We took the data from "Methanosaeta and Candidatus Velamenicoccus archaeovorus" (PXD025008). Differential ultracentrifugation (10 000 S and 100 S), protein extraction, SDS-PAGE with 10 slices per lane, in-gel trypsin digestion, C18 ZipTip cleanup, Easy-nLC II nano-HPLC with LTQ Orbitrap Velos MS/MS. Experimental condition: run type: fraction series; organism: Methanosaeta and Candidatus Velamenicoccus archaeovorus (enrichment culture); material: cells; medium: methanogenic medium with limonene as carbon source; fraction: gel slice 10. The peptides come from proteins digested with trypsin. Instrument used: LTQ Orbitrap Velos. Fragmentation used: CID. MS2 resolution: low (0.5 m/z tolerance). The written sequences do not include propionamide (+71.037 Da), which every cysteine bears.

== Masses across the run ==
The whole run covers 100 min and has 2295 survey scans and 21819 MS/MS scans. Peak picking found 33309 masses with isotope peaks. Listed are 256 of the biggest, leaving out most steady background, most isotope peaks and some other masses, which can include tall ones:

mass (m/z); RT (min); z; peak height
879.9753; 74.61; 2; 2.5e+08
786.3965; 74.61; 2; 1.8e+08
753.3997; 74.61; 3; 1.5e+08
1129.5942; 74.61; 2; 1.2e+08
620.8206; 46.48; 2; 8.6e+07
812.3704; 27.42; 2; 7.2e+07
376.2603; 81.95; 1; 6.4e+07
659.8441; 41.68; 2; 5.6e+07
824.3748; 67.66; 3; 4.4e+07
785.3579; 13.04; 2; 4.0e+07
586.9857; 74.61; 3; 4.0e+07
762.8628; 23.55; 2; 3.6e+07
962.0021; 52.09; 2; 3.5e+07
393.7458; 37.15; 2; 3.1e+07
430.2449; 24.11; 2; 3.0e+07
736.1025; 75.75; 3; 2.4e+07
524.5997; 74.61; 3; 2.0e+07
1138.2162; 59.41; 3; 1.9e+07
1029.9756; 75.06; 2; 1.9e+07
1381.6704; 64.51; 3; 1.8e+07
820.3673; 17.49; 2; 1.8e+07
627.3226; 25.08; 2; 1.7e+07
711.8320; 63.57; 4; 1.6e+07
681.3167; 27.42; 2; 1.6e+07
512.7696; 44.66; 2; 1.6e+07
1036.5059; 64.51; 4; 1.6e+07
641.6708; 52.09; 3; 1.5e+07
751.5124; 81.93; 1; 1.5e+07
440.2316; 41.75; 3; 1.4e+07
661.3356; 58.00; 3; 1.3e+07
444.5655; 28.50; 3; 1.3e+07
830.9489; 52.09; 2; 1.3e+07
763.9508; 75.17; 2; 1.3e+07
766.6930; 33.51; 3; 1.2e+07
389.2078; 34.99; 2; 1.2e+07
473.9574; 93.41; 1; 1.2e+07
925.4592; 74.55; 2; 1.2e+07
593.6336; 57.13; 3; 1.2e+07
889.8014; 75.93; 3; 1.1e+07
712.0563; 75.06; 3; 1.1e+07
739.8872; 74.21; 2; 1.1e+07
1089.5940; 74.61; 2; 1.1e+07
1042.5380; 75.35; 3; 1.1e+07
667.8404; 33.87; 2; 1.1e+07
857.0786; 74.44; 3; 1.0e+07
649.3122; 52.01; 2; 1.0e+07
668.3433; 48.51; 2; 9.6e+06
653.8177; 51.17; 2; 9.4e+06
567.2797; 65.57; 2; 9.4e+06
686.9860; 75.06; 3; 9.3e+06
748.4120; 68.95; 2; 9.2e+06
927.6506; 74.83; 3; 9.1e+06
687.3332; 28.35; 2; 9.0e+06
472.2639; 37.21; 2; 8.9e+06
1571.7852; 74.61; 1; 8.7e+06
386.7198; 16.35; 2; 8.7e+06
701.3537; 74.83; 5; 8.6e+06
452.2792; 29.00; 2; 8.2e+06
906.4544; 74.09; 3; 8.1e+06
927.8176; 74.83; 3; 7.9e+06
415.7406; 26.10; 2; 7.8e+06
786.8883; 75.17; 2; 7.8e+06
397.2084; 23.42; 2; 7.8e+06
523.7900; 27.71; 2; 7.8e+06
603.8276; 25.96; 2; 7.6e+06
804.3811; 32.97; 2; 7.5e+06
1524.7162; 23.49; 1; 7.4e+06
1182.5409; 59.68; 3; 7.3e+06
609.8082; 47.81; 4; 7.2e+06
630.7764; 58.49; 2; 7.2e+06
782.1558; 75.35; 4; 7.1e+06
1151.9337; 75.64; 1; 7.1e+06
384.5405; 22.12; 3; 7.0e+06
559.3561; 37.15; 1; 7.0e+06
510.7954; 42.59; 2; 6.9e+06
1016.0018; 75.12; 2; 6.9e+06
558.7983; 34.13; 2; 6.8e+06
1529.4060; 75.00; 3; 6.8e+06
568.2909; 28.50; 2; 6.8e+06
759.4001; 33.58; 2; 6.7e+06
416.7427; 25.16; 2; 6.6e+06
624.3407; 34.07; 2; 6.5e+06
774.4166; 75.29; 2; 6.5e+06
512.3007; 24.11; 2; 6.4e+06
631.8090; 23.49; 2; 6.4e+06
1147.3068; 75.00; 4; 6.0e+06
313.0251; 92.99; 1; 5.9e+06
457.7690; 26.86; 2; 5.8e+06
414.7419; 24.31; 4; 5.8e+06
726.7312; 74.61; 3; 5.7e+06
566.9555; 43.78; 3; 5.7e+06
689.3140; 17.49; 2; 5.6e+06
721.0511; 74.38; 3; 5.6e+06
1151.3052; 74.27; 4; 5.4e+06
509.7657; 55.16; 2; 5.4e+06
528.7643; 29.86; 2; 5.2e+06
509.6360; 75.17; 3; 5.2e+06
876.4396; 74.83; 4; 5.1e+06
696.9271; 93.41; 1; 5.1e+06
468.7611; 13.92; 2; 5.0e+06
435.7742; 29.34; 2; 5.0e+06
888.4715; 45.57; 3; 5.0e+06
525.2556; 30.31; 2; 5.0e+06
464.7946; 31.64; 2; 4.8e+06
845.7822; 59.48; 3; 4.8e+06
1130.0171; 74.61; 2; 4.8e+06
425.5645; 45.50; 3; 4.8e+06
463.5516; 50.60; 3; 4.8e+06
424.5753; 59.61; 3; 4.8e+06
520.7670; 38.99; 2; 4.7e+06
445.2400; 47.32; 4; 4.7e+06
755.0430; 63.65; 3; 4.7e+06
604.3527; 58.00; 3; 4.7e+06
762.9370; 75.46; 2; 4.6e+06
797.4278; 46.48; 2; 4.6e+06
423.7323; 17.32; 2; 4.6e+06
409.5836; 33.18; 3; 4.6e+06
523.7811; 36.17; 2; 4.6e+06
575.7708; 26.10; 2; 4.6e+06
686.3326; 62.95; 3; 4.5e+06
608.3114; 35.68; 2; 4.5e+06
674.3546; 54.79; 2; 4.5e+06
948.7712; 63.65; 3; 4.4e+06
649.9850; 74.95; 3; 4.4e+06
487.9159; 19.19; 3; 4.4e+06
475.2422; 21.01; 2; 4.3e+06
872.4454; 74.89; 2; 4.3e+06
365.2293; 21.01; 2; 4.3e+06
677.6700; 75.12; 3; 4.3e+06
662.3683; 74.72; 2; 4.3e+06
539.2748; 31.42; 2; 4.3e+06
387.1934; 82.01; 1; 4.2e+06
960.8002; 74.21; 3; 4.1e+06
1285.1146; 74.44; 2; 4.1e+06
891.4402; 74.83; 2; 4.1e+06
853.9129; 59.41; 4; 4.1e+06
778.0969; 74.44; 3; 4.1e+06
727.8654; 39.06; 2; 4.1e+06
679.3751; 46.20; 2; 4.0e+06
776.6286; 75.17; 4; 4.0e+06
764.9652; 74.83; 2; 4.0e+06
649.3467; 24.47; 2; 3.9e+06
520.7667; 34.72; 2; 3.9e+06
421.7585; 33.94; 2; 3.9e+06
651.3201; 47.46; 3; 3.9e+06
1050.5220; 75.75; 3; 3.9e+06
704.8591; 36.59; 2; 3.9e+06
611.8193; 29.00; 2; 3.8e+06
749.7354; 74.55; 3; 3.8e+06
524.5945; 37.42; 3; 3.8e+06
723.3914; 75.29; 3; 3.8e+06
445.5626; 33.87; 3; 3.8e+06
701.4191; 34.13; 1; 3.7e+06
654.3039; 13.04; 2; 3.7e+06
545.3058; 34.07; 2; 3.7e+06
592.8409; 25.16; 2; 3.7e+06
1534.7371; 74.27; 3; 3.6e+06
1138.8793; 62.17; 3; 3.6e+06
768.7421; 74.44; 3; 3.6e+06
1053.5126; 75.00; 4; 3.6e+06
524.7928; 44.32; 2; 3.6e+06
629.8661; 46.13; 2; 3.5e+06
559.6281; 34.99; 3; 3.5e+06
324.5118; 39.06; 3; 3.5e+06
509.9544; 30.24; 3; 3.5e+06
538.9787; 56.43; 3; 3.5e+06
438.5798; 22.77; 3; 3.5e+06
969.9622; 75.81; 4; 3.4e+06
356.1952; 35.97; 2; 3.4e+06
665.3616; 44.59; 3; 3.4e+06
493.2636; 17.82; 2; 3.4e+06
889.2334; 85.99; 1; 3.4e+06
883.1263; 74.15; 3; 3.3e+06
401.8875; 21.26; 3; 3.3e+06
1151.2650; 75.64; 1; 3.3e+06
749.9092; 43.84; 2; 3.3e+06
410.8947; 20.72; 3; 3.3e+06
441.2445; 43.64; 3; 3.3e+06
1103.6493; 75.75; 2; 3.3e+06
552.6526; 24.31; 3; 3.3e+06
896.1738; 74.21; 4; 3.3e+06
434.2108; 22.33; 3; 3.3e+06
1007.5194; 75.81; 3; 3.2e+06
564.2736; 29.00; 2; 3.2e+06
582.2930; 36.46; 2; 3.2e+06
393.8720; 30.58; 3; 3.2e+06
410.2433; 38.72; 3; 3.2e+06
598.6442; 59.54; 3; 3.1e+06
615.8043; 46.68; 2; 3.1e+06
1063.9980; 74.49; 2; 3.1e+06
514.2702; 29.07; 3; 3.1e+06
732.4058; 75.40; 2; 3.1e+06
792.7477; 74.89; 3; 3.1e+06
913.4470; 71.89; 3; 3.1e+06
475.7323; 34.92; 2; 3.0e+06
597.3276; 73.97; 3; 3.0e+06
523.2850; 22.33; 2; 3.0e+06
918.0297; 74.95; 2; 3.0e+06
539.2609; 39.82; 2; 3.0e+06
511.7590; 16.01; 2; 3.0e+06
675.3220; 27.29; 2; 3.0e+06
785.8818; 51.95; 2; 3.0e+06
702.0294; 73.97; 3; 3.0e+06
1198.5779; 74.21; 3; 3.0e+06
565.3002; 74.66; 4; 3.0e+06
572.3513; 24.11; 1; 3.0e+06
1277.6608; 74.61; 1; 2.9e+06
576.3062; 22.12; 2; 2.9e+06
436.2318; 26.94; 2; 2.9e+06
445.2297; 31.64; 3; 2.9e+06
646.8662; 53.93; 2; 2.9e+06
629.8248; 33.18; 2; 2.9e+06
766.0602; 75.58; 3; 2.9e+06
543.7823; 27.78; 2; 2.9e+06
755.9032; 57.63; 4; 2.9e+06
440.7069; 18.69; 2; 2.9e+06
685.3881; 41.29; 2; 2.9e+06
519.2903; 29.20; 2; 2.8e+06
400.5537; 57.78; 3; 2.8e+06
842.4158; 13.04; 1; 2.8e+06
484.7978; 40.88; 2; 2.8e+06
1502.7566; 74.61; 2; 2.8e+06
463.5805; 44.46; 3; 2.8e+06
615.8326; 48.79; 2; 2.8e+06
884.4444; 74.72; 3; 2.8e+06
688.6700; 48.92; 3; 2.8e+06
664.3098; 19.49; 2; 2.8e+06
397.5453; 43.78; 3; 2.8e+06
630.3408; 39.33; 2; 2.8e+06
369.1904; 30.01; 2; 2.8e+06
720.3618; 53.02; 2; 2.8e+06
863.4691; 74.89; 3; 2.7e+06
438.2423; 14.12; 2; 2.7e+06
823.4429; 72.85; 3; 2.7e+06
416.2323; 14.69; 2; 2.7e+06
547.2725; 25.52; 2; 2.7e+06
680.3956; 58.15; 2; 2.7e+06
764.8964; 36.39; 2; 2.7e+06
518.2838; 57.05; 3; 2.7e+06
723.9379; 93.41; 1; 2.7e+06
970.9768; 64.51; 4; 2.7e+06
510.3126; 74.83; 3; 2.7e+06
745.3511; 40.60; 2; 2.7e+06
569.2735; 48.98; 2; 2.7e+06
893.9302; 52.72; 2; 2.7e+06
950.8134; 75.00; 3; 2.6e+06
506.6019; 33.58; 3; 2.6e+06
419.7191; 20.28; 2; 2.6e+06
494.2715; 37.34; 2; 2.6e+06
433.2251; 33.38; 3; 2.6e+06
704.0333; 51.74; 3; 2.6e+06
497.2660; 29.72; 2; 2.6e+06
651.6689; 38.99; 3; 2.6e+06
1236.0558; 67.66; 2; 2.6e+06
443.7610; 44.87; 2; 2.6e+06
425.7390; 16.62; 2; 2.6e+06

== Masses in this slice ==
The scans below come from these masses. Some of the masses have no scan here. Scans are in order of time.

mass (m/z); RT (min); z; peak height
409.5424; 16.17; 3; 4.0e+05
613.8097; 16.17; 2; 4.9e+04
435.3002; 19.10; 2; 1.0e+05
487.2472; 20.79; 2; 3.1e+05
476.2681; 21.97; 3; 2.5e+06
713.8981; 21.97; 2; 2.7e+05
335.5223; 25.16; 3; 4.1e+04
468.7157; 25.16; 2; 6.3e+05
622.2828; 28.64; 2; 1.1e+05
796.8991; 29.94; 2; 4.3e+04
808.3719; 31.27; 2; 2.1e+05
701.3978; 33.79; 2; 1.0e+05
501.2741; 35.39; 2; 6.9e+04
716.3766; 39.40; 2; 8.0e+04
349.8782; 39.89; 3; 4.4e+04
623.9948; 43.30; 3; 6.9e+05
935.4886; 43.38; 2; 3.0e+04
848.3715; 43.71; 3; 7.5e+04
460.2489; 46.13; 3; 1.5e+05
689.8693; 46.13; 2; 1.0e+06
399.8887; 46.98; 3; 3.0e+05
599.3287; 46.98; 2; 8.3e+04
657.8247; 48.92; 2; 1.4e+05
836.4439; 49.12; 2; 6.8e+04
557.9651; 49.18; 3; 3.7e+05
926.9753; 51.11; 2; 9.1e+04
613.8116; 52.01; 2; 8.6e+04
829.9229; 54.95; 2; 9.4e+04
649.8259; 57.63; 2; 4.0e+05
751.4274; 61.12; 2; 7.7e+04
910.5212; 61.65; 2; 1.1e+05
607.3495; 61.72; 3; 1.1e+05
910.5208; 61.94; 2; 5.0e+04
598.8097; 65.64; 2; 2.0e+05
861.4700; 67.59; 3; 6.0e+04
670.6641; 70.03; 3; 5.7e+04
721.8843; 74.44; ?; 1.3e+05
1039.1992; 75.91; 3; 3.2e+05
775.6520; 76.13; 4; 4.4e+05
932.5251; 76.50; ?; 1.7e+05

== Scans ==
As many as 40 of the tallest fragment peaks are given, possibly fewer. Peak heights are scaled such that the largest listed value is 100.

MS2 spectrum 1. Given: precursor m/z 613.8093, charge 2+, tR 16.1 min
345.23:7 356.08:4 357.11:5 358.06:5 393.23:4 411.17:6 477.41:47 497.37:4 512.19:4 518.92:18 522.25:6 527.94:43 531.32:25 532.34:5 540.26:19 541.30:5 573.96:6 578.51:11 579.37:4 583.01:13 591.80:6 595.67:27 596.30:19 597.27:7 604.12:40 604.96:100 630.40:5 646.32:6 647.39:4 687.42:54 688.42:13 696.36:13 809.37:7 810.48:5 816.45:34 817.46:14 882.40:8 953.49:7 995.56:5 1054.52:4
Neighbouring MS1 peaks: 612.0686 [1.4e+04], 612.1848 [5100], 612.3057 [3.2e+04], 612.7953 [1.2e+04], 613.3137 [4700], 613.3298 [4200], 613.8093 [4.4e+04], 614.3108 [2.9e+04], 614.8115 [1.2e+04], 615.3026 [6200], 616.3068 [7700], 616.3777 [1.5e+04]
Peptide call: ATTHEGVGEIGR
How sure: 0.99
Fragment ions: y3+ 345.23 | b4-H2O+ 393.23 | b4+ 411.17 | y9++ 477.41 | a5+ 512.19 | y10-H2O++ 518.92 | b5-H2O+ 522.25 | y10++ 527.94 | y5+ 531.32 | y5+ M+1 532.34 | b5+ 540.26 | b5+ M+1 541.30 | y11++ 578.51 | b6+ 597.27 | p-H2O++ 604.96 | y6+ 630.40 | y7+ 687.42 | y7+ M+1 688.42 | b7+ 696.36 | y8+ 816.45 | y8+ M+1 817.46 | b9+ 882.40 | y9+ 953.49 | b10+ 995.56 | y10+ 1054.52

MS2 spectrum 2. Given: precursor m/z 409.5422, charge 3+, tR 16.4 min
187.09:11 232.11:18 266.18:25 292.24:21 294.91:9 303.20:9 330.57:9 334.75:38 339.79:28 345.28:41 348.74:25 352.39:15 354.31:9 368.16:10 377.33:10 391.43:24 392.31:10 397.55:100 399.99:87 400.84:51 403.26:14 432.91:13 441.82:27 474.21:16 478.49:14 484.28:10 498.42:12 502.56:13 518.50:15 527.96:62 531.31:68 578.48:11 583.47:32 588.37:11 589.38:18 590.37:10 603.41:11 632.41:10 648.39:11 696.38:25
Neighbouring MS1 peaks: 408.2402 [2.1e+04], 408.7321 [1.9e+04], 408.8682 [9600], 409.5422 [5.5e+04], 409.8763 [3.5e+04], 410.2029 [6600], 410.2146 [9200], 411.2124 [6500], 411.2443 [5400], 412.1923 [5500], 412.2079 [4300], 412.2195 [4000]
Same neutral mass as scan 1, at another charge and at about the same time. The peaks in common include that scan's b7+, y3+, y5+, y10++ and y11++.
Peptide call: ATTHEGVGEIGR
How sure: 0.99
Fragment ions: y2+ 232.11 | y5++ 266.18 | b7-H2O++ 339.79 | y3+ 345.28 | b7++ 348.74 | b8-H2O++ 368.16 | b8++ 377.33 | b9-H2O++ 432.91 | b9++ 441.82 | y4+ 474.21 | b10++ 498.42 | y10++ 527.96 | y5+ 531.31 | y11++ 578.48 | b7+ 696.38

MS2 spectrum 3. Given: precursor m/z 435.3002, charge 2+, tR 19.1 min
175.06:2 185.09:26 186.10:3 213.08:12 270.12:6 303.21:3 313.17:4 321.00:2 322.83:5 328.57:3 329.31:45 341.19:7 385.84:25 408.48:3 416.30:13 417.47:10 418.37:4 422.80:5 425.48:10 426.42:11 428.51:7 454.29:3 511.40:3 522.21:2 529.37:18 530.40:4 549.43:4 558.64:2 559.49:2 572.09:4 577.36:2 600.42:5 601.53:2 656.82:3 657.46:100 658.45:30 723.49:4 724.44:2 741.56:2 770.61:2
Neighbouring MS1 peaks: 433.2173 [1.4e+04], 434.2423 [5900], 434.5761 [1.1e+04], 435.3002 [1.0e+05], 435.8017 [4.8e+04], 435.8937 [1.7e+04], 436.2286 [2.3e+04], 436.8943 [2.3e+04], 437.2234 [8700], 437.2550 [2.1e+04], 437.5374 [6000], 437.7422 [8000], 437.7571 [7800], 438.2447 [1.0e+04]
Peptide call: VIGAIIRK
How sure: 0.99
Fragment ions: a2+ 185.09 | b2+ 213.08 | b3+ 270.12 | y2+ 303.21 | a4+ 313.17 | y6++ 329.31 | b4+ 341.19 | y7++ 385.84 | y3+ 416.30 | p-H2O++ 426.42 | b5+ 454.29 | y4-H2O+ 511.40 | y4+ 529.37 | y4+ M+1 530.40 | b6-H2O+ 549.43 | y5+ 600.42 | y6+ 657.46 | y6+ M+1 658.45 | b7+ 723.49 | b7+ M+1 724.44 | y7+ 770.61

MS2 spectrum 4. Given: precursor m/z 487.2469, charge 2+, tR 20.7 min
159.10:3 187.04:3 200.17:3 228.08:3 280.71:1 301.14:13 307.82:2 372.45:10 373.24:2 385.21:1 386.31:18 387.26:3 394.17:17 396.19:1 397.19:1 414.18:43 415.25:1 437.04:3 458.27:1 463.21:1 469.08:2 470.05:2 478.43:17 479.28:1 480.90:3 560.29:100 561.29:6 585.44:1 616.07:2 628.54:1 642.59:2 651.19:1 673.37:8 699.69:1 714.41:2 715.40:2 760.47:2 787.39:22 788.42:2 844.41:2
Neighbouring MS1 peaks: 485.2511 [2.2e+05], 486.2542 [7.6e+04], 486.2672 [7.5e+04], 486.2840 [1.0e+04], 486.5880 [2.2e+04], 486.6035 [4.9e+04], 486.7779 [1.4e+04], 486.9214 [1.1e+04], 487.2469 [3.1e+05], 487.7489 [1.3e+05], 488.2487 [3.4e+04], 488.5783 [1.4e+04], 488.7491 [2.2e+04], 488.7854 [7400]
Peptide call: SVNIPCNR
How sure: 0.99
Fragment ions: a2+ 159.10 | b2+ 187.04 | b3+ 301.14 | a4+ 386.31 | y6++ 394.17 | b4+ 414.18 | b4+ M+1 415.25 | y3+ 463.21 | p-H2O++ 478.43 | y4+ 560.29 | y4+ M+1 561.29 | y5+ 673.37 | y6+ 787.39 | y6+ M+1 788.42

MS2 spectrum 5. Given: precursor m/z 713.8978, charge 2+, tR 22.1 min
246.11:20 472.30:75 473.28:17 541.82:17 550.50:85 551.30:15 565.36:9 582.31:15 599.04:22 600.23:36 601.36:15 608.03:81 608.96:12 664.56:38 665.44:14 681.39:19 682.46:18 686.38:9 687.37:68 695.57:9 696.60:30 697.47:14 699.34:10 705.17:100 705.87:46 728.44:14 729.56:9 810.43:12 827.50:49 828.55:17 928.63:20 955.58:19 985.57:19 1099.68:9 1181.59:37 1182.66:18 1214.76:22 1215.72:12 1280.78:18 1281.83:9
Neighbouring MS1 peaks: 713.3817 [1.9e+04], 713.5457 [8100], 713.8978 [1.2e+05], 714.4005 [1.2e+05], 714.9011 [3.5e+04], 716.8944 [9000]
Peptide call: VLDNGTVQKPEVK
How sure: 0.99
Fragment ions: y2+ 246.11 | y4+ 472.30 | y4+ M+1 473.28 | y10++ 550.50 | b6-H2O+ or y5-H2O+ 582.31 | y11-H2O++ 599.04 | y5+ or b6+ 600.23 | y11++ 608.03 | y12++ 664.56 | b7-H2O+ 681.39 | b7+ 699.34 | p-H2O++ 705.17 | p-NH3++ 705.87 | y6+ 728.44 | b8-NH3+ or y7-NH3+ 810.43 | y7+ 827.50 | y7+ M+1 828.55 | y8+ 928.63 | b9+ 955.58 | y9+ 985.57 | y10+ 1099.68 | b11+ 1181.59 | b11+ M+1 1182.66 | y11+ 1214.76 | y11+ M+1 1215.72 | b12+ 1280.78 | b12+ M+1 1281.83

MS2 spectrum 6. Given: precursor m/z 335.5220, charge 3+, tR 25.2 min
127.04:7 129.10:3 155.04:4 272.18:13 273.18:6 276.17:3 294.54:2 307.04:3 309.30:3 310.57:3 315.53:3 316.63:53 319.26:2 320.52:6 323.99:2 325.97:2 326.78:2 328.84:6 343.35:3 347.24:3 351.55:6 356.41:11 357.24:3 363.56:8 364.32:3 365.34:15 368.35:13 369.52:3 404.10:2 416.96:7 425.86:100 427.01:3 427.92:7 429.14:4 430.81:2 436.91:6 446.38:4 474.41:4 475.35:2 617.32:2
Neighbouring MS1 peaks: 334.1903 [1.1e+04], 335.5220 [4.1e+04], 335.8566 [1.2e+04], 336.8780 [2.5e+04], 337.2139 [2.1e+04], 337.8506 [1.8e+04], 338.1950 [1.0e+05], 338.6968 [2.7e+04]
Peptide call: GPDFLATKR
How sure: 0.99
Fragment ions: a2+ 127.04 | b2+ 155.04 | y8+++ 316.63 | y6++ 368.35 | y7++ 425.86 | y8++ 474.41

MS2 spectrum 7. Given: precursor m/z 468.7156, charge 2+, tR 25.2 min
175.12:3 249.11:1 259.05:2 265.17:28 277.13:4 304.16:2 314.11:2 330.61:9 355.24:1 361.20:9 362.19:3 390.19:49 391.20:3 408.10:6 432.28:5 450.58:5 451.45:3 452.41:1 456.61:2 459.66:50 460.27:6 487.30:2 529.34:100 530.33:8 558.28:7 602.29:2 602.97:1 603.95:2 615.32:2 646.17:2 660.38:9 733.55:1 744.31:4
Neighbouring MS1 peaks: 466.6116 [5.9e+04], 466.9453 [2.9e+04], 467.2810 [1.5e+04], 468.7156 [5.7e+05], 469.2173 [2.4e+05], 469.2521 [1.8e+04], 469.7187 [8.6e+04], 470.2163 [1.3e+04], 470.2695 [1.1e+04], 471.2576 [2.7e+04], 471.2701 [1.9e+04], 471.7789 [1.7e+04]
Peptide call: EFMPAGER
How sure: 0.99
Fragment ions: y1+ 175.12 | y5++ 265.17 | b2+ 277.13 | y2+ 304.16 | y6++ 330.61 | y3+ 361.20 | y3+ M+1 362.19 | b3-H2O+ 390.19 | b3-H2O+ M+1 391.20 | b3+ 408.10 | y4+ 432.28 | p-H2O++ 459.66 | b4-H2O+ 487.30 | y5+ 529.34 | y5+ M+1 530.33 | b5-H2O+ 558.28 | b6-H2O+ 615.32 | y6+ 660.38 | b7-H2O+ 744.31

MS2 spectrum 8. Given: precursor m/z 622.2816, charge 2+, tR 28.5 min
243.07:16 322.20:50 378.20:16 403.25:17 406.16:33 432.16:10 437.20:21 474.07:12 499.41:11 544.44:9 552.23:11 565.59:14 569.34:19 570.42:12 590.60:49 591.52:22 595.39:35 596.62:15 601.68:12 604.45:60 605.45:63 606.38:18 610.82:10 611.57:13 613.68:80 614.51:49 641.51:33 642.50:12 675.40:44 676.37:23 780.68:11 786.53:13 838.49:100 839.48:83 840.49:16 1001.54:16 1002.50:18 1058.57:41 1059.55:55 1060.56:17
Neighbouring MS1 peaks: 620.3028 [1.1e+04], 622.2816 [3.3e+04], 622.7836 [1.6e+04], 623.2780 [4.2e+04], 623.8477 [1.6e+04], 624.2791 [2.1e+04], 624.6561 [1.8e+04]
Peptide call: NAGYYAGDIDGK
How sure: 0.99
Fragment ions: b3+ 243.07 | a4+ 378.20 | b4+ 406.16 | b5-NH3+ 552.23 | y11++ 565.59 | b5+ 569.34 | y6+ 604.45 | p-H2O++ 613.68 | y7+ 675.40 | y7+ M+1 676.37 | y8+ 838.49 | y9+ 1001.54 | y10+ 1058.57

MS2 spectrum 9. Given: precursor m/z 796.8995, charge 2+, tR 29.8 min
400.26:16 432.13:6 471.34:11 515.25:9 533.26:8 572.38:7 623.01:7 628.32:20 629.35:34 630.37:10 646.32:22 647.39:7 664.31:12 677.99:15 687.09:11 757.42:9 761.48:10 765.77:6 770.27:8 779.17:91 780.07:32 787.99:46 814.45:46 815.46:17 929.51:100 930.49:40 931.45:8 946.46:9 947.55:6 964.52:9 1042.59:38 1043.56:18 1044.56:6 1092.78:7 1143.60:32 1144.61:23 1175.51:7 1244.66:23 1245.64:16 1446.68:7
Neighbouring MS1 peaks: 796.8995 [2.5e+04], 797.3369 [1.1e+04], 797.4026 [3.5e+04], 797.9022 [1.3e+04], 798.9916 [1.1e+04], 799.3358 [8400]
Peptide call: GYGATTIDGQGTAGPVK
How sure: 0.99
Fragment ions: y4+ 400.26 | b5-H2O+ 432.13 | y5+ 471.34 | b6-H2O+ 533.26 | y6+ 572.38 | y13++ 623.01 | y7+ 629.35 | y7+ M+1 630.37 | b7-H2O+ 646.32 | b7-H2O+ M+1 647.39 | b7+ 664.31 | y15-H2O++ 677.99 | y15++ 687.09 | y8+ 757.42 | b8-H2O+ 761.48 | b8+ 779.17 | b8+ M+1 780.07 | p-H2O++ 787.99 | y9+ 814.45 | y9+ M+1 815.46 | y10+ 929.51 | y10+ M+1 930.49 | b10-H2O+ 946.46 | b10+ 964.52 | y11+ 1042.59 | y11+ M+1 1043.56 | y12+ 1143.60 | y12+ M+1 1144.61 | b13-H2O+ 1175.51 | y13+ 1244.66 | y13+ M+1 1245.64 | b16+ 1446.68

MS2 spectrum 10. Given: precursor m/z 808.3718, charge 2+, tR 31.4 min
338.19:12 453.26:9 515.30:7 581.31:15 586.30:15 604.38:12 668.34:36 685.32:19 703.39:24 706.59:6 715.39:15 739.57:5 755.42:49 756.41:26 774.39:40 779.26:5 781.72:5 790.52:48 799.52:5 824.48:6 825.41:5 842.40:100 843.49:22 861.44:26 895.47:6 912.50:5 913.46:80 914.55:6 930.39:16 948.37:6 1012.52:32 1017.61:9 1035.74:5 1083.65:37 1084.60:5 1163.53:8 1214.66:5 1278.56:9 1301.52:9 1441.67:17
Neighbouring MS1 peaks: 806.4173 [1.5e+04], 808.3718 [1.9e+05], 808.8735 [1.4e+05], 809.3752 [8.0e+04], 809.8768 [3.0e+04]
Peptide call: SVQSMAVASSSQDYR
How sure: 0.99
Fragment ions: y2+ 338.19 | y3+ 453.26 | b5-H2O+ 515.30 | y4+ 581.31 | b6-H2O+ 586.30 | b6+ 604.38 | y5+ 668.34 | b7-H2O+ 685.32 | b7+ 703.39 | y13-H2O++ 706.59 | y13++ 715.39 | y6+ 755.42 | b8+ 774.39 | p-H2O++ 799.52 | y7-H2O+ 824.48 | y7+ 842.40 | b9+ 861.44 | y8-H2O+ 895.47 | y8+ 913.46 | y8+ M+1 914.55 | b10-H2O+ 930.39 | b10+ 948.37 | y9+ 1012.52 | b11-H2O+ 1017.61 | y10+ 1083.65 | y10+ M+1 1084.60 | b12+ 1163.53 | y11+ 1214.66 | b13+ 1278.56 | y12+ 1301.52 | b14+ 1441.67

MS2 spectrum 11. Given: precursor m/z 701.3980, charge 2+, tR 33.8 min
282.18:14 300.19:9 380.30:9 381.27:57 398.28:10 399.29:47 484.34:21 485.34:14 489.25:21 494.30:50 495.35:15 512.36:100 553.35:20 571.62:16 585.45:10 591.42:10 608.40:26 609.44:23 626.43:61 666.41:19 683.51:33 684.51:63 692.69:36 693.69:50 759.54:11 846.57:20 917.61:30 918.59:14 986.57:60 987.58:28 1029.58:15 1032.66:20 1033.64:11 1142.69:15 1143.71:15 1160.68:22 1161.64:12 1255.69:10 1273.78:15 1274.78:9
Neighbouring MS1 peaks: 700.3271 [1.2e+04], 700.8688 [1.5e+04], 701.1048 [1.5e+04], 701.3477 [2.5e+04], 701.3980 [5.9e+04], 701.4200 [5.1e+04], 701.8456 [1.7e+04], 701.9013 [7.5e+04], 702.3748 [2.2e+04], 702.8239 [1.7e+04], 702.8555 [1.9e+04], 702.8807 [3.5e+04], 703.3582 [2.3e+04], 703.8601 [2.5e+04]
Peptide call: KIQDASGTVEILK
How sure: 0.99
Fragment ions: y7++ 380.30 | y4-H2O+ 484.34 | p-H2O++ 692.69 | y7+ 759.54 | y8+ 846.57 | y9+ 917.61 | y9+ M+1 918.59 | b10+ 1029.58 | y10+ 1032.66 | y10+ M+1 1033.64 | b11+ 1142.69 | y11+ 1160.68 | y11+ M+1 1161.64 | b12+ 1255.69 | y12+ 1273.78 | y12+ M+1 1274.78

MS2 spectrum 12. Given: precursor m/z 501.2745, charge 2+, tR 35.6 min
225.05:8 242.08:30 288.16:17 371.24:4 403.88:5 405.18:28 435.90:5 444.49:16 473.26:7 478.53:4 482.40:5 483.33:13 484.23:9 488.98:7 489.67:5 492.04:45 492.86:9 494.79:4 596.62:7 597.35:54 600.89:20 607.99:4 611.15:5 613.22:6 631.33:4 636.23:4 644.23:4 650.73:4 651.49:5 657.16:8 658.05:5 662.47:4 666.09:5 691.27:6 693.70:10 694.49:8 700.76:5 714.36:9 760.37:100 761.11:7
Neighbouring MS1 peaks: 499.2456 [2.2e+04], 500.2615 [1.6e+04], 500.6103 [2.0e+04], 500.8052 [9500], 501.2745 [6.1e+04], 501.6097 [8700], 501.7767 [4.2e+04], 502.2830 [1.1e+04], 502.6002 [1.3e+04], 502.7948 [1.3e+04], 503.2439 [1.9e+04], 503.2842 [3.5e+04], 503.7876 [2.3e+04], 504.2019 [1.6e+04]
Peptide call: IQYPPDIR
How sure: 0.75
Fragment ions: b2-NH3+ 225.05 | b2+ 242.08 | y2+ 288.16 | b3+ 405.18 | p-H2O++ 492.04 | y5+ 597.35 | b6+ 714.36 | y6+ 760.37

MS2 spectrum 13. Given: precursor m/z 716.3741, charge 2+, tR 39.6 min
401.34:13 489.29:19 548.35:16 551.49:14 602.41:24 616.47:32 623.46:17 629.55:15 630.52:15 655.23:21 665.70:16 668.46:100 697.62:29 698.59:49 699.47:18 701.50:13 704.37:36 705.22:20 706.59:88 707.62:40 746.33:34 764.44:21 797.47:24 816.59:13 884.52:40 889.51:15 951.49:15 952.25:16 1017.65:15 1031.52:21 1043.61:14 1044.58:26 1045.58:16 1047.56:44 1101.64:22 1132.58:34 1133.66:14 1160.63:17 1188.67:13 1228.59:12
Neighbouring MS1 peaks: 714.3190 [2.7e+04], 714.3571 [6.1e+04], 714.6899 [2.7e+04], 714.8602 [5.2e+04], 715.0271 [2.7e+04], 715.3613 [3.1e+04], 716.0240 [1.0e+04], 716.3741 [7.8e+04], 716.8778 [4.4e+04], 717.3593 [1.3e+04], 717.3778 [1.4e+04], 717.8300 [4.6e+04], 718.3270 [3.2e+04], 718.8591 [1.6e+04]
Peptide call: SVVVYSEPGLEPR
How sure: 0.90
Fragment ions: y3+ 401.34 | b5+ 548.35 | y11++ 623.46 | y6+ 668.46 | b7-H2O+ 746.33 | b7+ 764.44 | y7+ 797.47 | y8+ 884.52 | b10+ 1031.52 | y9+ 1047.56 | b11+ 1160.63

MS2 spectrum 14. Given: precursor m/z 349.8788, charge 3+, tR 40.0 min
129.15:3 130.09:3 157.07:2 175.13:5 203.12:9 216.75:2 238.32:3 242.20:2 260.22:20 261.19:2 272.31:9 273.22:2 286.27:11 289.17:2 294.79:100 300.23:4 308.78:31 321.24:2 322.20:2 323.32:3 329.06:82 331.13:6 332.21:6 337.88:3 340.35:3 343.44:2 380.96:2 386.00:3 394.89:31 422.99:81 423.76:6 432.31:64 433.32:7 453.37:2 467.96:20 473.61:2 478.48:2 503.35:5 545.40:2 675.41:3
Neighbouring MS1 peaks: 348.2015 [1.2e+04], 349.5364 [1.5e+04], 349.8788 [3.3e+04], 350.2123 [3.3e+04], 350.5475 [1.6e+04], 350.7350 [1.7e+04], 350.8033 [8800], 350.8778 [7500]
Peptide call: IKNFLGDLK
How sure: 0.95
Fragment ions: y1-H2O+ 129.15 | y4++ 216.75 | y2+ 260.22 | b5++ 308.78 | b7++ 394.89 | y4+ 432.31 | y4+ M+1 433.32 | y8++ 467.96 | b4+ 503.35 | y5+ 545.40

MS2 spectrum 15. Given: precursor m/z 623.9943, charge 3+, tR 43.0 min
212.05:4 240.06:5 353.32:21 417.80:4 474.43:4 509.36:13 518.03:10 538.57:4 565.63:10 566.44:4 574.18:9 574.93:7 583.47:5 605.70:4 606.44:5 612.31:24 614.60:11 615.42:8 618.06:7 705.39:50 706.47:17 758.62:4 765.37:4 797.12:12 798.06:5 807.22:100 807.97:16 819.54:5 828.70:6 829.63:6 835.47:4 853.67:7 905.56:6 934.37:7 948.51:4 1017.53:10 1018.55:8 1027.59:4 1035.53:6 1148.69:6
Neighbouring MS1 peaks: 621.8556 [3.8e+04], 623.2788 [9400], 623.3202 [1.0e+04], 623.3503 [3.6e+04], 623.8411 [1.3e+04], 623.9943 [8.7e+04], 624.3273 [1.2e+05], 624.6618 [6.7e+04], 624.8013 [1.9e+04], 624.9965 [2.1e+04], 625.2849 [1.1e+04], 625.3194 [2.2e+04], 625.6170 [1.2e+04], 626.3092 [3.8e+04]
Peptide call: QEPPRDEISIPYQGIK
How sure: 0.90
Fragment ions: b2-H2O+ 240.06 | y6++ or b6-H2O++ 353.32 | b9-H2O++ 518.03 | y14+++ 538.57 | y10-H2O++ or y10-NH3++ 565.63 | y10++ or b10-H2O++ 574.18 | b10++ 583.47 | p-H2O+++ 618.06 | y6+ 705.39 | y6+ M+1 706.47 | y13++ 758.62 | b14-H2O++ 797.12 | y14++ 807.22 | b7-NH3+ 835.47 | y8+ 905.56 | b8-NH3+ 948.51 | b9-NH3+ 1035.53

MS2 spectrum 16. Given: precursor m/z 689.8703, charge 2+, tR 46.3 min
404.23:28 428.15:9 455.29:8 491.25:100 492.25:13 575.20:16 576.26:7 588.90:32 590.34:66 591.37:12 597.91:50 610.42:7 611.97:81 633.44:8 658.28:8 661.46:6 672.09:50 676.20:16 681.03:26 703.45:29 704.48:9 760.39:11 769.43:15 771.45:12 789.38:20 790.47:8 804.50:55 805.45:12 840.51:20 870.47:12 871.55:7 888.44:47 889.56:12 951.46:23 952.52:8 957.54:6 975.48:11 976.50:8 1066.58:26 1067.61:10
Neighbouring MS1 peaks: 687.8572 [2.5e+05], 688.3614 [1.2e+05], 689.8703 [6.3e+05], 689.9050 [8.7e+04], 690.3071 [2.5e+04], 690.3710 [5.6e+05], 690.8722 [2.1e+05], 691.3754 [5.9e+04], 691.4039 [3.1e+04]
Peptide call: LAQDFTLVSTAGR
How sure: 0.99
Fragment ions: y4+ 404.23 | b4+ 428.15 | y5+ 491.25 | y5+ M+1 492.25 | b5+ 575.20 | b5+ M+1 576.26 | y11-H2O++ 588.90 | y6+ 590.34 | y6+ M+1 591.37 | y11++ 597.91 | y12++ 633.44 | b6-H2O+ 658.28 | b6+ 676.20 | p-H2O++ 681.03 | y7+ 703.45 | y7+ M+1 704.48 | b7-H2O+ 771.45 | b7+ 789.38 | b7+ M+1 790.47 | y8+ 804.50 | y8+ M+1 805.45 | b8-H2O+ 870.47 | b8+ 888.44 | b8+ M+1 889.56 | y9+ 951.46 | y9+ M+1 952.52 | b9-H2O+ 957.54 | b9+ 975.48 | b9+ M+1 976.50 | y10+ 1066.58 | y10+ M+1 1067.61

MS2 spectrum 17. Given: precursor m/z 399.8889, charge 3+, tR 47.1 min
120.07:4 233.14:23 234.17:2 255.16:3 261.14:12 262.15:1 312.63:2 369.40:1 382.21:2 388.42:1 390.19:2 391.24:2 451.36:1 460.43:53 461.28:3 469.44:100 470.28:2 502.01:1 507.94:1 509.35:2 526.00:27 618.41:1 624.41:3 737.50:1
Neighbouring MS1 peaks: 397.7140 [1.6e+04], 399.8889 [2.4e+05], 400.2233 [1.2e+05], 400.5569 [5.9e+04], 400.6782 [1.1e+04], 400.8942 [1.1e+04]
Peptide call: FLEAIDSFKK
How sure: 0.99
Fragment ions: a2+ 233.14 | y4++ 255.16 | b2+ 261.14 | b3+ 390.19 | y8-H2O++ 460.43 | y8++ 469.44 | y4+ 509.35 | y9++ 526.00 | y5+ 624.41 | y6+ 737.50

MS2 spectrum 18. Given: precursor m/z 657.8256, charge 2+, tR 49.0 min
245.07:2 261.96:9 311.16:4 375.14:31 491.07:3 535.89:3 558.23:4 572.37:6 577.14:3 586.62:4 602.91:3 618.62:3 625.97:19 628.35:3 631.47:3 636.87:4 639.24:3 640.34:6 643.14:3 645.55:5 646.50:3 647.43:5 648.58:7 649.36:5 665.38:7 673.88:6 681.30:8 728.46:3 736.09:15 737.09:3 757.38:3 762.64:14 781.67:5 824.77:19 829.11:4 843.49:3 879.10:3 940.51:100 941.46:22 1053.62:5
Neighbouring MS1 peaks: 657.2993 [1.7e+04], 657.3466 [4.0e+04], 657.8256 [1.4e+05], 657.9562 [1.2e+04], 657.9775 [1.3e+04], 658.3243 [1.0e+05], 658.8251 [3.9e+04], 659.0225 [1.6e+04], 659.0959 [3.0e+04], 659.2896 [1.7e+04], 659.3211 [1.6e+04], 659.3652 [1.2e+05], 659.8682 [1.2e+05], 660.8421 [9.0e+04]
Peptide call: M(ox)NIPDGLYFTK
How sure: 0.99
Fragment ions: b2-NH3+ 245.07 | b2+ 261.96 | b3+ 375.14 | y4+ 558.23 | y6+ 728.46 | b7+ 757.38 | y7+ 843.49 | y8+ 940.51 | y8+ M+1 941.46 | y9+ 1053.62

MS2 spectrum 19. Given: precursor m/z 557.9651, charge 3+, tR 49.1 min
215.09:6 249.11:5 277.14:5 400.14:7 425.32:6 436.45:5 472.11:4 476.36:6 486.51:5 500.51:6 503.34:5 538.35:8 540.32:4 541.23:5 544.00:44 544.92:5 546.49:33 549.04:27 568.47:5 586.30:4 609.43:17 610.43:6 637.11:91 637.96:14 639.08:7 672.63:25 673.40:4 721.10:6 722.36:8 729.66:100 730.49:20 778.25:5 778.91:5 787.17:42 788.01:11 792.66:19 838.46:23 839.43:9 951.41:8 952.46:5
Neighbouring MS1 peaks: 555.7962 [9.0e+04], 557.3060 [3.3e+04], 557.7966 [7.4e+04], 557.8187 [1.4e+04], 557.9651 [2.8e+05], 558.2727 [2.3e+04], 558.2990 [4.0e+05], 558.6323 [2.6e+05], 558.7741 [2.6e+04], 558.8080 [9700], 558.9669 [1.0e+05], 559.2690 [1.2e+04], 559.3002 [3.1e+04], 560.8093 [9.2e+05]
Peptide call: VDNAWSQIDVQLKR
How sure: 0.99
Fragment ions: b2+ 215.09 | b4+ 400.14 | y7++ 436.45 | y8++ 500.51 | y9++ 544.00 | b5+ 586.30 | y10++ 637.11 | y11++ 672.63 | y12++ 729.66 | y13++ 787.17

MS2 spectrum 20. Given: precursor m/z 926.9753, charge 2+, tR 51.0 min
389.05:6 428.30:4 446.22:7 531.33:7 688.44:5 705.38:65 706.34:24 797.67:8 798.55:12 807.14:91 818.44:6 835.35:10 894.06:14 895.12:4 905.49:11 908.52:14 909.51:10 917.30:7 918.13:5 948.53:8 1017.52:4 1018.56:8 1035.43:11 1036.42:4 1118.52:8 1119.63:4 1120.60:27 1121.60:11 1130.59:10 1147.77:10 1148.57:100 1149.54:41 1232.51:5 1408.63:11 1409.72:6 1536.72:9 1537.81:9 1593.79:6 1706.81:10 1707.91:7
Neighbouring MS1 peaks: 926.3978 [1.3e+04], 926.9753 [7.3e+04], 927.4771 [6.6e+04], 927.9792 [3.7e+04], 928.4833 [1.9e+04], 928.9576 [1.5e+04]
Against scan 15, the neutral mass is about 17.03 Da lighter. Recurring here: that scan's y6+, y8+ and y14++.
Peptide call: (pyro)-QEPPRDEISIPYQGIK
How sure: 0.99
Fragment ions: y4-NH3+ 428.30 | y6+ 705.38 | b6+ 706.34 | y14++ 807.14 | y7+ 818.44 | b7+ 835.35 | y8+ 905.49 | b8+ 948.53 | b9-H2O+ 1017.52 | y9+ 1018.56 | b9+ 1035.43 | b9+ M+1 1036.42 | a10+ 1120.60 | y10-NH3+ or b10-H2O+ 1130.59 | y10+ 1147.77 | b10+ 1148.57 | b10+ M+1 1149.54 | b12+ 1408.63 | b12+ M+1 1409.72 | b13+ 1536.72 | b13+ M+1 1537.81 | b14+ 1593.79 | b15+ 1706.81 | b15+ M+1 1707.91

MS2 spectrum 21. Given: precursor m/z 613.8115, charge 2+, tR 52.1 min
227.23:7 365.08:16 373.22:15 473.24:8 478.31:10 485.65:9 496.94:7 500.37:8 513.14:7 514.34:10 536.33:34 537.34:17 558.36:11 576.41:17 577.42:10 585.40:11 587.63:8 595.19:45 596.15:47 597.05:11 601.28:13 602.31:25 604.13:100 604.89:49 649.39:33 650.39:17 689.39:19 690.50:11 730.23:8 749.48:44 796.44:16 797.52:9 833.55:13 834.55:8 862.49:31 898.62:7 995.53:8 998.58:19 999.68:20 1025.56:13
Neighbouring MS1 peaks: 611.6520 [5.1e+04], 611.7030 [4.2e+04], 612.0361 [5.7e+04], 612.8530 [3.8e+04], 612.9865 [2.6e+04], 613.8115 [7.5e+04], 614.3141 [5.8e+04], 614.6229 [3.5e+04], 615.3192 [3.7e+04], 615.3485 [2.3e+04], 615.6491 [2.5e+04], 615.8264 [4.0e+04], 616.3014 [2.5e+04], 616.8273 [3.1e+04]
Peptide call: NSYLFEQLGR
How sure: 0.99
Fragment ions: b3+ 365.08 | y4+ 473.24 | b4+ 478.31 | y8++ 513.14 | y5-NH3+ 585.40 | y5+ 602.31 | y6+ 749.48 | y7+ 862.49 | b8+ 995.53 | y8+ 1025.56

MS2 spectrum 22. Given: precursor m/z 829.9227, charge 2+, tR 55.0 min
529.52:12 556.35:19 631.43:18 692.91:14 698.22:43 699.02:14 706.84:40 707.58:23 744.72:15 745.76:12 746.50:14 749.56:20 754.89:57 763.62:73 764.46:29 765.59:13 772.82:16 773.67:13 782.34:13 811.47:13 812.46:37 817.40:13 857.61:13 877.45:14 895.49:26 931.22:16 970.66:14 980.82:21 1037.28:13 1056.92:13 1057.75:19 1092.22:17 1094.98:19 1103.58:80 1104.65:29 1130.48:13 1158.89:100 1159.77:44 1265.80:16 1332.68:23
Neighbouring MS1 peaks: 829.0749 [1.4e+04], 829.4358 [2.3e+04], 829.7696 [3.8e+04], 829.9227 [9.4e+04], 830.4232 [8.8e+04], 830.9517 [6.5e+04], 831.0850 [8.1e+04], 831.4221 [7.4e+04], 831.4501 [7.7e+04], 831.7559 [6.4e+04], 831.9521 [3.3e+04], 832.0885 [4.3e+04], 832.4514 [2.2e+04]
Peptide call: GLGVNDPELKQNFLD
How sure: 0.99
Fragment ions: b6+ 556.35 | b13++ 706.84 | y6-H2O+ 746.50 | b14++ 763.62 | y6+ 764.46 | y6+ M+1 765.59 | b8+ 782.34 | y7+ or b9-H2O+ 877.45 | b9+ 895.49 | y9+ 1103.58 | y9+ M+1 1104.65 | b12+ 1265.80 | y11+ 1332.68

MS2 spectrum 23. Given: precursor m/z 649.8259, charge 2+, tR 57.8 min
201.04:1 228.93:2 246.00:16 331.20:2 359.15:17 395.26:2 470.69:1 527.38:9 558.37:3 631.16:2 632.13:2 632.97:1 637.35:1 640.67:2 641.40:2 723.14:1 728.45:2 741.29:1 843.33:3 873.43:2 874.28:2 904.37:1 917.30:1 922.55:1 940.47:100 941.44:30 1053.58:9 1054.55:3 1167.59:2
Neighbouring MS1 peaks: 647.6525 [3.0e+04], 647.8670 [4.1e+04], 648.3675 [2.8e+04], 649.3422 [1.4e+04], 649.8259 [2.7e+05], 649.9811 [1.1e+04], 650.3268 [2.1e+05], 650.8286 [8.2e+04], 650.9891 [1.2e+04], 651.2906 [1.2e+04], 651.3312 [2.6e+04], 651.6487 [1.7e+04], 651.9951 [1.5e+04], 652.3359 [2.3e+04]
Relative to scan 18, the neutral mass is about 16.00 Da lighter. The peaks in common include that scan's y4+, y6+, y7+, y8+ and y9+. Shifted by that mass: scan 18's b2+ to 246.00, b3+ to 359.15.
Peptide call: MNIPDGLYFTK
How sure: 0.99
Fragment ions: b2-NH3+ 228.93 | b2+ 246.00 | a3+ 331.20 | b3+ 359.15 | y3+ 395.26 | y9++ 527.38 | y4+ 558.37 | p-H2O++ 640.67 | y6+ 728.45 | y7+ 843.33 | b8+ 904.37 | y8+ 940.47 | y8+ M+1 941.44 | y9+ 1053.58 | y9+ M+1 1054.55

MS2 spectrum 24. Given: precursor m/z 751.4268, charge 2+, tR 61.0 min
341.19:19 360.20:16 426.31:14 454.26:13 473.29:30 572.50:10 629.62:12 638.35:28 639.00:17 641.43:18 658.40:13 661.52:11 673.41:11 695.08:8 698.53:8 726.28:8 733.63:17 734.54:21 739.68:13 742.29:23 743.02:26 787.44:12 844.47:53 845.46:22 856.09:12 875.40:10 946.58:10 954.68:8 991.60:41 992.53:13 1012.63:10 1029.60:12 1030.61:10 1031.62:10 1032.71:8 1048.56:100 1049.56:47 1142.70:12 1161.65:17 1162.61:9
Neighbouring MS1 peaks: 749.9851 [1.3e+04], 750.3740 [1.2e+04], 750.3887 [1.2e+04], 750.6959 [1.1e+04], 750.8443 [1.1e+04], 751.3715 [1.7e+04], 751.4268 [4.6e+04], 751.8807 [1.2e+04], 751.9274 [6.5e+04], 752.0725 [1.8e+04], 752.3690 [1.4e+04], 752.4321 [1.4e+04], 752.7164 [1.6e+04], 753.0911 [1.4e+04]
Peptide call: LLNIGFGNTVLANR
How sure: 0.99
Fragment ions: b3+ 341.19 | y3+ 360.20 | a4+ 426.31 | b4+ 454.26 | y4+ 473.29 | y5+ or y11-H2O++ 572.50 | y12++ 638.35 | b6-NH3+ 641.43 | b6+ 658.40 | y6+ 673.41 | y13++ 695.08 | b7-NH3+ 698.53 | p-H2O++ 742.29 | y7+ 787.44 | y8+ 844.47 | y8+ M+1 845.46 | y9+ 991.60 | y9+ M+1 992.53 | b10-NH3+ 1012.63 | b10+ 1029.60 | y10+ 1048.56 | y10+ M+1 1049.56 | b11+ 1142.70 | y11+ 1161.65 | y11+ M+1 1162.61

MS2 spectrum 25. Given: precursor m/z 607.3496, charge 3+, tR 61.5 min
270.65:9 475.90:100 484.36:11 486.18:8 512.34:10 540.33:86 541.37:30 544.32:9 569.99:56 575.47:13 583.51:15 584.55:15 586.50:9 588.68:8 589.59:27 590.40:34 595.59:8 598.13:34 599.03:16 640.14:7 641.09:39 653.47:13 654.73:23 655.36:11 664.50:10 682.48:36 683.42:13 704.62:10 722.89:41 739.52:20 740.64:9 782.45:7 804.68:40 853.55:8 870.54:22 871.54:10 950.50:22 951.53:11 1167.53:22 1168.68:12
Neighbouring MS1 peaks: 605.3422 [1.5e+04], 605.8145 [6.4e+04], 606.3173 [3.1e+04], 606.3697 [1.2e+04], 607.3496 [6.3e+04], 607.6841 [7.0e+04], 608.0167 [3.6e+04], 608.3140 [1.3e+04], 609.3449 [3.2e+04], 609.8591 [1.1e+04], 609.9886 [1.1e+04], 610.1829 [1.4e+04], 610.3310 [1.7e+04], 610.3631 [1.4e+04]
Peptide call: LVSLVAVGMPAEIPAPQK
How sure: 0.99
Fragment ions: y5++ 270.65 | y9++ 475.90 | b10++ or a5+ 484.36 | b5+ 512.34 | y5+ 540.33 | y11++ 569.99 | b12-H2O++ 575.47 | b6+ 583.51 | b13++ 641.09 | y6+ 653.47 | y13++ 654.73 | b7-H2O+ 664.50 | b7+ 682.48 | b7+ M+1 683.42 | y14++ 704.62 | b8+ 739.52 | b8+ M+1 740.64 | y7+ 782.45 | y16++ 804.68 | y8+ 853.55 | b9+ 870.54 | b9+ M+1 871.54 | y9+ 950.50 | y9+ M+1 951.53 | b12+ 1167.53 | b12+ M+1 1168.68

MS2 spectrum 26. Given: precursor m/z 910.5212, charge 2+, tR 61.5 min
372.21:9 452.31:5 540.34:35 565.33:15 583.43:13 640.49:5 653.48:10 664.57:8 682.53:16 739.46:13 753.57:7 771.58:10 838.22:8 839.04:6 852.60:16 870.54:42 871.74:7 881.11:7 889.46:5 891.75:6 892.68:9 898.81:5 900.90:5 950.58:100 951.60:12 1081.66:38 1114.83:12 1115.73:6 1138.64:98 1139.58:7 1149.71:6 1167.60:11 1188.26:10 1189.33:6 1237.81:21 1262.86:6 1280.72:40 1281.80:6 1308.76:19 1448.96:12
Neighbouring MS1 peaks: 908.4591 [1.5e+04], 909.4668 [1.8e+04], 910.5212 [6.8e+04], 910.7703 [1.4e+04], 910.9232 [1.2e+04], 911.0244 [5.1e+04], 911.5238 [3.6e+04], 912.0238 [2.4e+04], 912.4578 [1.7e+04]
The same neutral mass as scan 25, at another charge and at about the same time. The peaks in common include scan 25's b6+, b7+, b8+, b9+, b12+, y5+, y6+ and y9+.
Peptide call: LVSLVAVGMPAEIPAPQK
How sure: 0.90
Fragment ions: y3+ 372.21 | y5+ 540.34 | b6-H2O+ 565.33 | b6+ 583.43 | y6+ 653.48 | b7-H2O+ 664.57 | b7+ 682.53 | b8+ 739.46 | b9-H2O+ 852.60 | b9+ 870.54 | y9+ 950.58 | y9+ M+1 951.60 | y10+ 1081.66 | y11+ 1138.64 | y11+ M+1 1139.58 | b12-H2O+ 1149.71 | b12+ 1167.60 | y12+ 1237.81 | b13-H2O+ 1262.86 | b13+ 1280.72 | b13+ M+1 1281.80 | y13+ 1308.76 | b15+ 1448.96

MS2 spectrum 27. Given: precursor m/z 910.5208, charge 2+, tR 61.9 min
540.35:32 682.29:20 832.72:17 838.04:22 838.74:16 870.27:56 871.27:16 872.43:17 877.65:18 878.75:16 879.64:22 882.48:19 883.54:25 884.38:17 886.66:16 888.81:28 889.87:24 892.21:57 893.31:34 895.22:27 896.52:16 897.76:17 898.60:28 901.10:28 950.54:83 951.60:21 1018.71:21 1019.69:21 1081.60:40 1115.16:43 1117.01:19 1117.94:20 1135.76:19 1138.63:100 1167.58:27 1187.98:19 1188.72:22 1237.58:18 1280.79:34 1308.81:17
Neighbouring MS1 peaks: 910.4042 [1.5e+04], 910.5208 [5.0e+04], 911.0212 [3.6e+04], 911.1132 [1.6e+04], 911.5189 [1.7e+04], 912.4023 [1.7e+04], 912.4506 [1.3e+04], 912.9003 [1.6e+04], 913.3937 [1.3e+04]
The same neutral mass as scan 25, in a different charge state and at about the same time. The peaks in common include that scan's b12+, y5+ and y9+.
Peptide call: LVSLVAVGMPAEIPAPQK
How sure: 0.90
Fragment ions: y5+ 540.35 | y9+ 950.54 | y9+ M+1 951.60 | y10+ 1081.60 | y11+ 1138.63 | b12+ 1167.58 | y12+ 1237.58 | b13+ 1280.79 | y13+ 1308.81

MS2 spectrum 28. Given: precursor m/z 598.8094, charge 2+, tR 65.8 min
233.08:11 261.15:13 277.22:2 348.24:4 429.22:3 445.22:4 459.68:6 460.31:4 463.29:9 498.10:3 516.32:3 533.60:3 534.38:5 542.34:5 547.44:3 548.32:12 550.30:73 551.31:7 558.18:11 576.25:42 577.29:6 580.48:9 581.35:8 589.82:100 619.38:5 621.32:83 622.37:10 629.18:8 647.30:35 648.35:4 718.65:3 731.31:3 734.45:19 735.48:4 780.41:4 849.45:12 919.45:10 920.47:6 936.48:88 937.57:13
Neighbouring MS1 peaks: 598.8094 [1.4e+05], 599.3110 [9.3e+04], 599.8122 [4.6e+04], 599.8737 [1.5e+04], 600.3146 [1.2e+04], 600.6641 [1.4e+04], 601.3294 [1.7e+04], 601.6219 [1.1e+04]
Peptide call: LFSDIAPMFR
How sure: 0.99
Fragment ions: a2+ 233.08 | b2+ 261.15 | b3+ 348.24 | b4-H2O+ 445.22 | b4+ 463.29 | y9++ 542.34 | a5+ 548.32 | y4+ 550.30 | y4+ M+1 551.31 | b5+ 576.25 | b5+ M+1 577.29 | p-H2O++ 589.82 | a6+ 619.38 | y5+ 621.32 | y5+ M+1 622.37 | b6+ 647.30 | b6+ M+1 648.35 | y6+ 734.45 | y6+ M+1 735.48 | y7+ 849.45 | y8-NH3+ 919.45 | y8-NH3+ M+1 920.47 | y8+ 936.48 | y8+ M+1 937.57

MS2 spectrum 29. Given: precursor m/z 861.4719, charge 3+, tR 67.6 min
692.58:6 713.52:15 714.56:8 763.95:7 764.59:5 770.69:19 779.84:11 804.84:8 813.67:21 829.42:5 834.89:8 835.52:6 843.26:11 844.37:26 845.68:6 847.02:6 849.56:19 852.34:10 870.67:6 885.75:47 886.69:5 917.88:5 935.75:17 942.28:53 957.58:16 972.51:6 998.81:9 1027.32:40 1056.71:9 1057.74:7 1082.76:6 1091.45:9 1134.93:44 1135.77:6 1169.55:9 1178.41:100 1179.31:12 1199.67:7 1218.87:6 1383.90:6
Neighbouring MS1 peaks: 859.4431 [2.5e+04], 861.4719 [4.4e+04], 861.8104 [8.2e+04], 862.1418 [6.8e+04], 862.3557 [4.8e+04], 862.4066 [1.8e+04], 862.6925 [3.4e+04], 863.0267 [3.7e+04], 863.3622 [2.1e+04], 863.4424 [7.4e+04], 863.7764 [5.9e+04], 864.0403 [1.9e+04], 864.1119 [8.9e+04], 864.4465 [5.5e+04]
Peptide call: NLSSQGLITERPMVVIMPLNEIK
How sure: 0.99
Fragment ions: y12++ 692.58 | y6+ 713.52 | b14++ 763.95 | y13++ 770.69 | b15++ 813.67 | y14++ 834.89 | y7+ 844.37 | y15++ 885.75 | b17++ 935.75 | y16++ 942.28 | y8+ 957.58 | y17++ 998.81 | y18++ 1027.32 | y9+ 1056.71 | y9+ M+1 1057.74 | y19++ 1091.45 | y20++ 1134.93 | y21++ 1178.41 | b11+ 1199.67 | b22++ 1218.87 | y12+ 1383.90

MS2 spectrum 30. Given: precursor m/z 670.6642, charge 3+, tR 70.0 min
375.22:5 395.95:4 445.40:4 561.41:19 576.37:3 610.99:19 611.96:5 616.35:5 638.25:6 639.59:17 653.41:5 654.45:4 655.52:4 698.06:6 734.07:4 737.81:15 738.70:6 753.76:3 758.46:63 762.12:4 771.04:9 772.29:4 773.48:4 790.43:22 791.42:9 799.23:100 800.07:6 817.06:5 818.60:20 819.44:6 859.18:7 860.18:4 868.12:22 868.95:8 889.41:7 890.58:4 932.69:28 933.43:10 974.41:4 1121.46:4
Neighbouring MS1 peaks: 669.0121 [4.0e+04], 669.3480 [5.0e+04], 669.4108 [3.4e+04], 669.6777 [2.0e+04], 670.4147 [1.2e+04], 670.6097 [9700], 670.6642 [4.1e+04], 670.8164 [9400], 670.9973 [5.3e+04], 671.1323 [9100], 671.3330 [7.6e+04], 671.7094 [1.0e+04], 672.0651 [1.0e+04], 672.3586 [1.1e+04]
Peptide call: TYHAAPFADFVCQIVEK
How sure: 0.99
Fragment ions: y3+ 375.22 | b10++ 561.41 | y9++ 576.37 | b11++ 610.99 | y5+ 616.35 | b12++ 698.06 | y12++ 734.07 | y6+ 790.43 | y6+ M+1 791.42 | b14++ 818.60 | b15++ 868.12 | y7+ 889.41 | y7+ M+1 890.58 | b16++ 932.69 | b9+ 974.41 | b10+ 1121.46

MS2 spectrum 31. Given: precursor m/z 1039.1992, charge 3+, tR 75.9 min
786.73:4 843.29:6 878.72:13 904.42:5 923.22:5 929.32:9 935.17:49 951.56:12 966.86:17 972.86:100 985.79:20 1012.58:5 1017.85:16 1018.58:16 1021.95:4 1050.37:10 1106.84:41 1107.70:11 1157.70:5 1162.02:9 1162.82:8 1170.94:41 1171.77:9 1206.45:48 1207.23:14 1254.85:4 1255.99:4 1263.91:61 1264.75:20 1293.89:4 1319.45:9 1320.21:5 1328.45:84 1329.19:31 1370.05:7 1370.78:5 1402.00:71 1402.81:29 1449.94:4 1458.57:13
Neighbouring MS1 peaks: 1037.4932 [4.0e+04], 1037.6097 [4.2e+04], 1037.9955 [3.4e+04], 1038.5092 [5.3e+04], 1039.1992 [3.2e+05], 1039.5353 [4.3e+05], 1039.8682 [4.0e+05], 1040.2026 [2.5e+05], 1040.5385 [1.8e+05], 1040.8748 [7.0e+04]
Peptide call: SLIM(ox)EDAQIETLALDIADALRQDQLDAK
How sure: 0.99
Fragment ions: y14++ 786.73 | y15++ 843.29 | y16++ 878.72 | b8+ 904.42 | y17++ 935.17 | y26+++ 972.86 | y18++ 985.79 | y19++ 1050.37 | y20++ 1106.84 | y10+ 1157.70 | y21++ 1170.94 | y22++ 1206.45 | y23++ 1263.91 | y24++ 1328.45 | y25++ 1402.00 | y26++ 1458.57

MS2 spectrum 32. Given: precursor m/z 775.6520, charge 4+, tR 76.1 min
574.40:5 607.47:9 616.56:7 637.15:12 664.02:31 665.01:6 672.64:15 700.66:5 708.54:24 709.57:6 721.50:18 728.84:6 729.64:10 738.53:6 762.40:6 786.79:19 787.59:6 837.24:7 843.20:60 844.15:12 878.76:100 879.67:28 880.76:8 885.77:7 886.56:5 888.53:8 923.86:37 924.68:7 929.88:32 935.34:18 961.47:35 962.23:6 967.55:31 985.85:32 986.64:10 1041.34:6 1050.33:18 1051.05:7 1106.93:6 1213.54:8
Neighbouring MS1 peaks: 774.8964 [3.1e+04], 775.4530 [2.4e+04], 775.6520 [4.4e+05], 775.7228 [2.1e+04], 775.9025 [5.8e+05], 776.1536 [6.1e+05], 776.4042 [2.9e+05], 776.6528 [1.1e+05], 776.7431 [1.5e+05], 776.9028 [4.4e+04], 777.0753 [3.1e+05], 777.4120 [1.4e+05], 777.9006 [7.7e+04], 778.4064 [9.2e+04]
Relative to scan 31, the neutral mass is about 16.00 Da lighter. Shared peaks include that scan's y14++, y15++, y16++, y17++, y18++, y19++ and y20++. Moved by the same mass, divided by the ion's charge: that scan's b8+ to 888.53, y26+++ to 967.55.
Peptide call: SLIMEDAQIETLALDIADALRQDQLDAK
How sure: 0.99
Fragment ions: y11++ 637.15 | b13++ 708.54 | y13++ 728.84 | y14++ 786.79 | y15++ 843.20 | y16++ 878.76 | b8+ 888.53 | y25+++ 929.88 | y17++ 935.34 | y26+++ 967.55 | y18++ 985.85 | y19++ 1050.33 | y20++ 1106.93 | b11-H2O+ 1213.54

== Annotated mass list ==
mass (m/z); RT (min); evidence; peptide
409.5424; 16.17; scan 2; ATTHEGVGEIGR
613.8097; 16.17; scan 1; ATTHEGVGEIGR
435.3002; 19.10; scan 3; VIGAIIRK
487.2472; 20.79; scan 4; SVNIPCNR
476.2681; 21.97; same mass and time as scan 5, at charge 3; VLDNGTVQKPEVK
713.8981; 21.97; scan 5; VLDNGTVQKPEVK
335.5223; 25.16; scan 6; GPDFLATKR
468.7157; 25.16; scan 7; EFMPAGER
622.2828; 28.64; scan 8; NAGYYAGDIDGK
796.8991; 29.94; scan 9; GYGATTIDGQGTAGPVK
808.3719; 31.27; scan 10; SVQSMAVASSSQDYR
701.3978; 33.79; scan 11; KIQDASGTVEILK
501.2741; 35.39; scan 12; IQYPPDIR (uncertain)
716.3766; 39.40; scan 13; SVVVYSEPGLEPR
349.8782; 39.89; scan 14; IKNFLGDLK
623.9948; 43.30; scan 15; QEPPRDEISIPYQGIK
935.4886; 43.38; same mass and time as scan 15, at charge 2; QEPPRDEISIPYQGIK
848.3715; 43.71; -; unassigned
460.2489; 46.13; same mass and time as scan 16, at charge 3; LAQDFTLVSTAGR
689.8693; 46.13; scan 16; LAQDFTLVSTAGR
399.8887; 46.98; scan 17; FLEAIDSFKK
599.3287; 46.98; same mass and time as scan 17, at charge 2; FLEAIDSFKK
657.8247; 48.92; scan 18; M(ox)NIPDGLYFTK
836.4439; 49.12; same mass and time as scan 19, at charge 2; VDNAWSQIDVQLKR
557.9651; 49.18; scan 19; VDNAWSQIDVQLKR
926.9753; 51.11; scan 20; (pyro)-QEPPRDEISIPYQGIK
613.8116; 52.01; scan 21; NSYLFEQLGR
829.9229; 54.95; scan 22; GLGVNDPELKQNFLD
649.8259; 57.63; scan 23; MNIPDGLYFTK
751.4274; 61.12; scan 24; LLNIGFGNTVLANR
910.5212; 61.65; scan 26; LVSLVAVGMPAEIPAPQK
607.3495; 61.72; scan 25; LVSLVAVGMPAEIPAPQK
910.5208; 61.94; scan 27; LVSLVAVGMPAEIPAPQK
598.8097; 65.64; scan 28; LFSDIAPMFR
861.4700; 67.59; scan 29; NLSSQGLITERPMVVIMPLNEIK
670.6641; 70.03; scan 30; TYHAAPFADFVCQIVEK
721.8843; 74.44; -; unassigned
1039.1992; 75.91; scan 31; SLIM(ox)EDAQIETLALDIADALRQDQLDAK
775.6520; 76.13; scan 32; SLIMEDAQIETLALDIADALRQDQLDAK
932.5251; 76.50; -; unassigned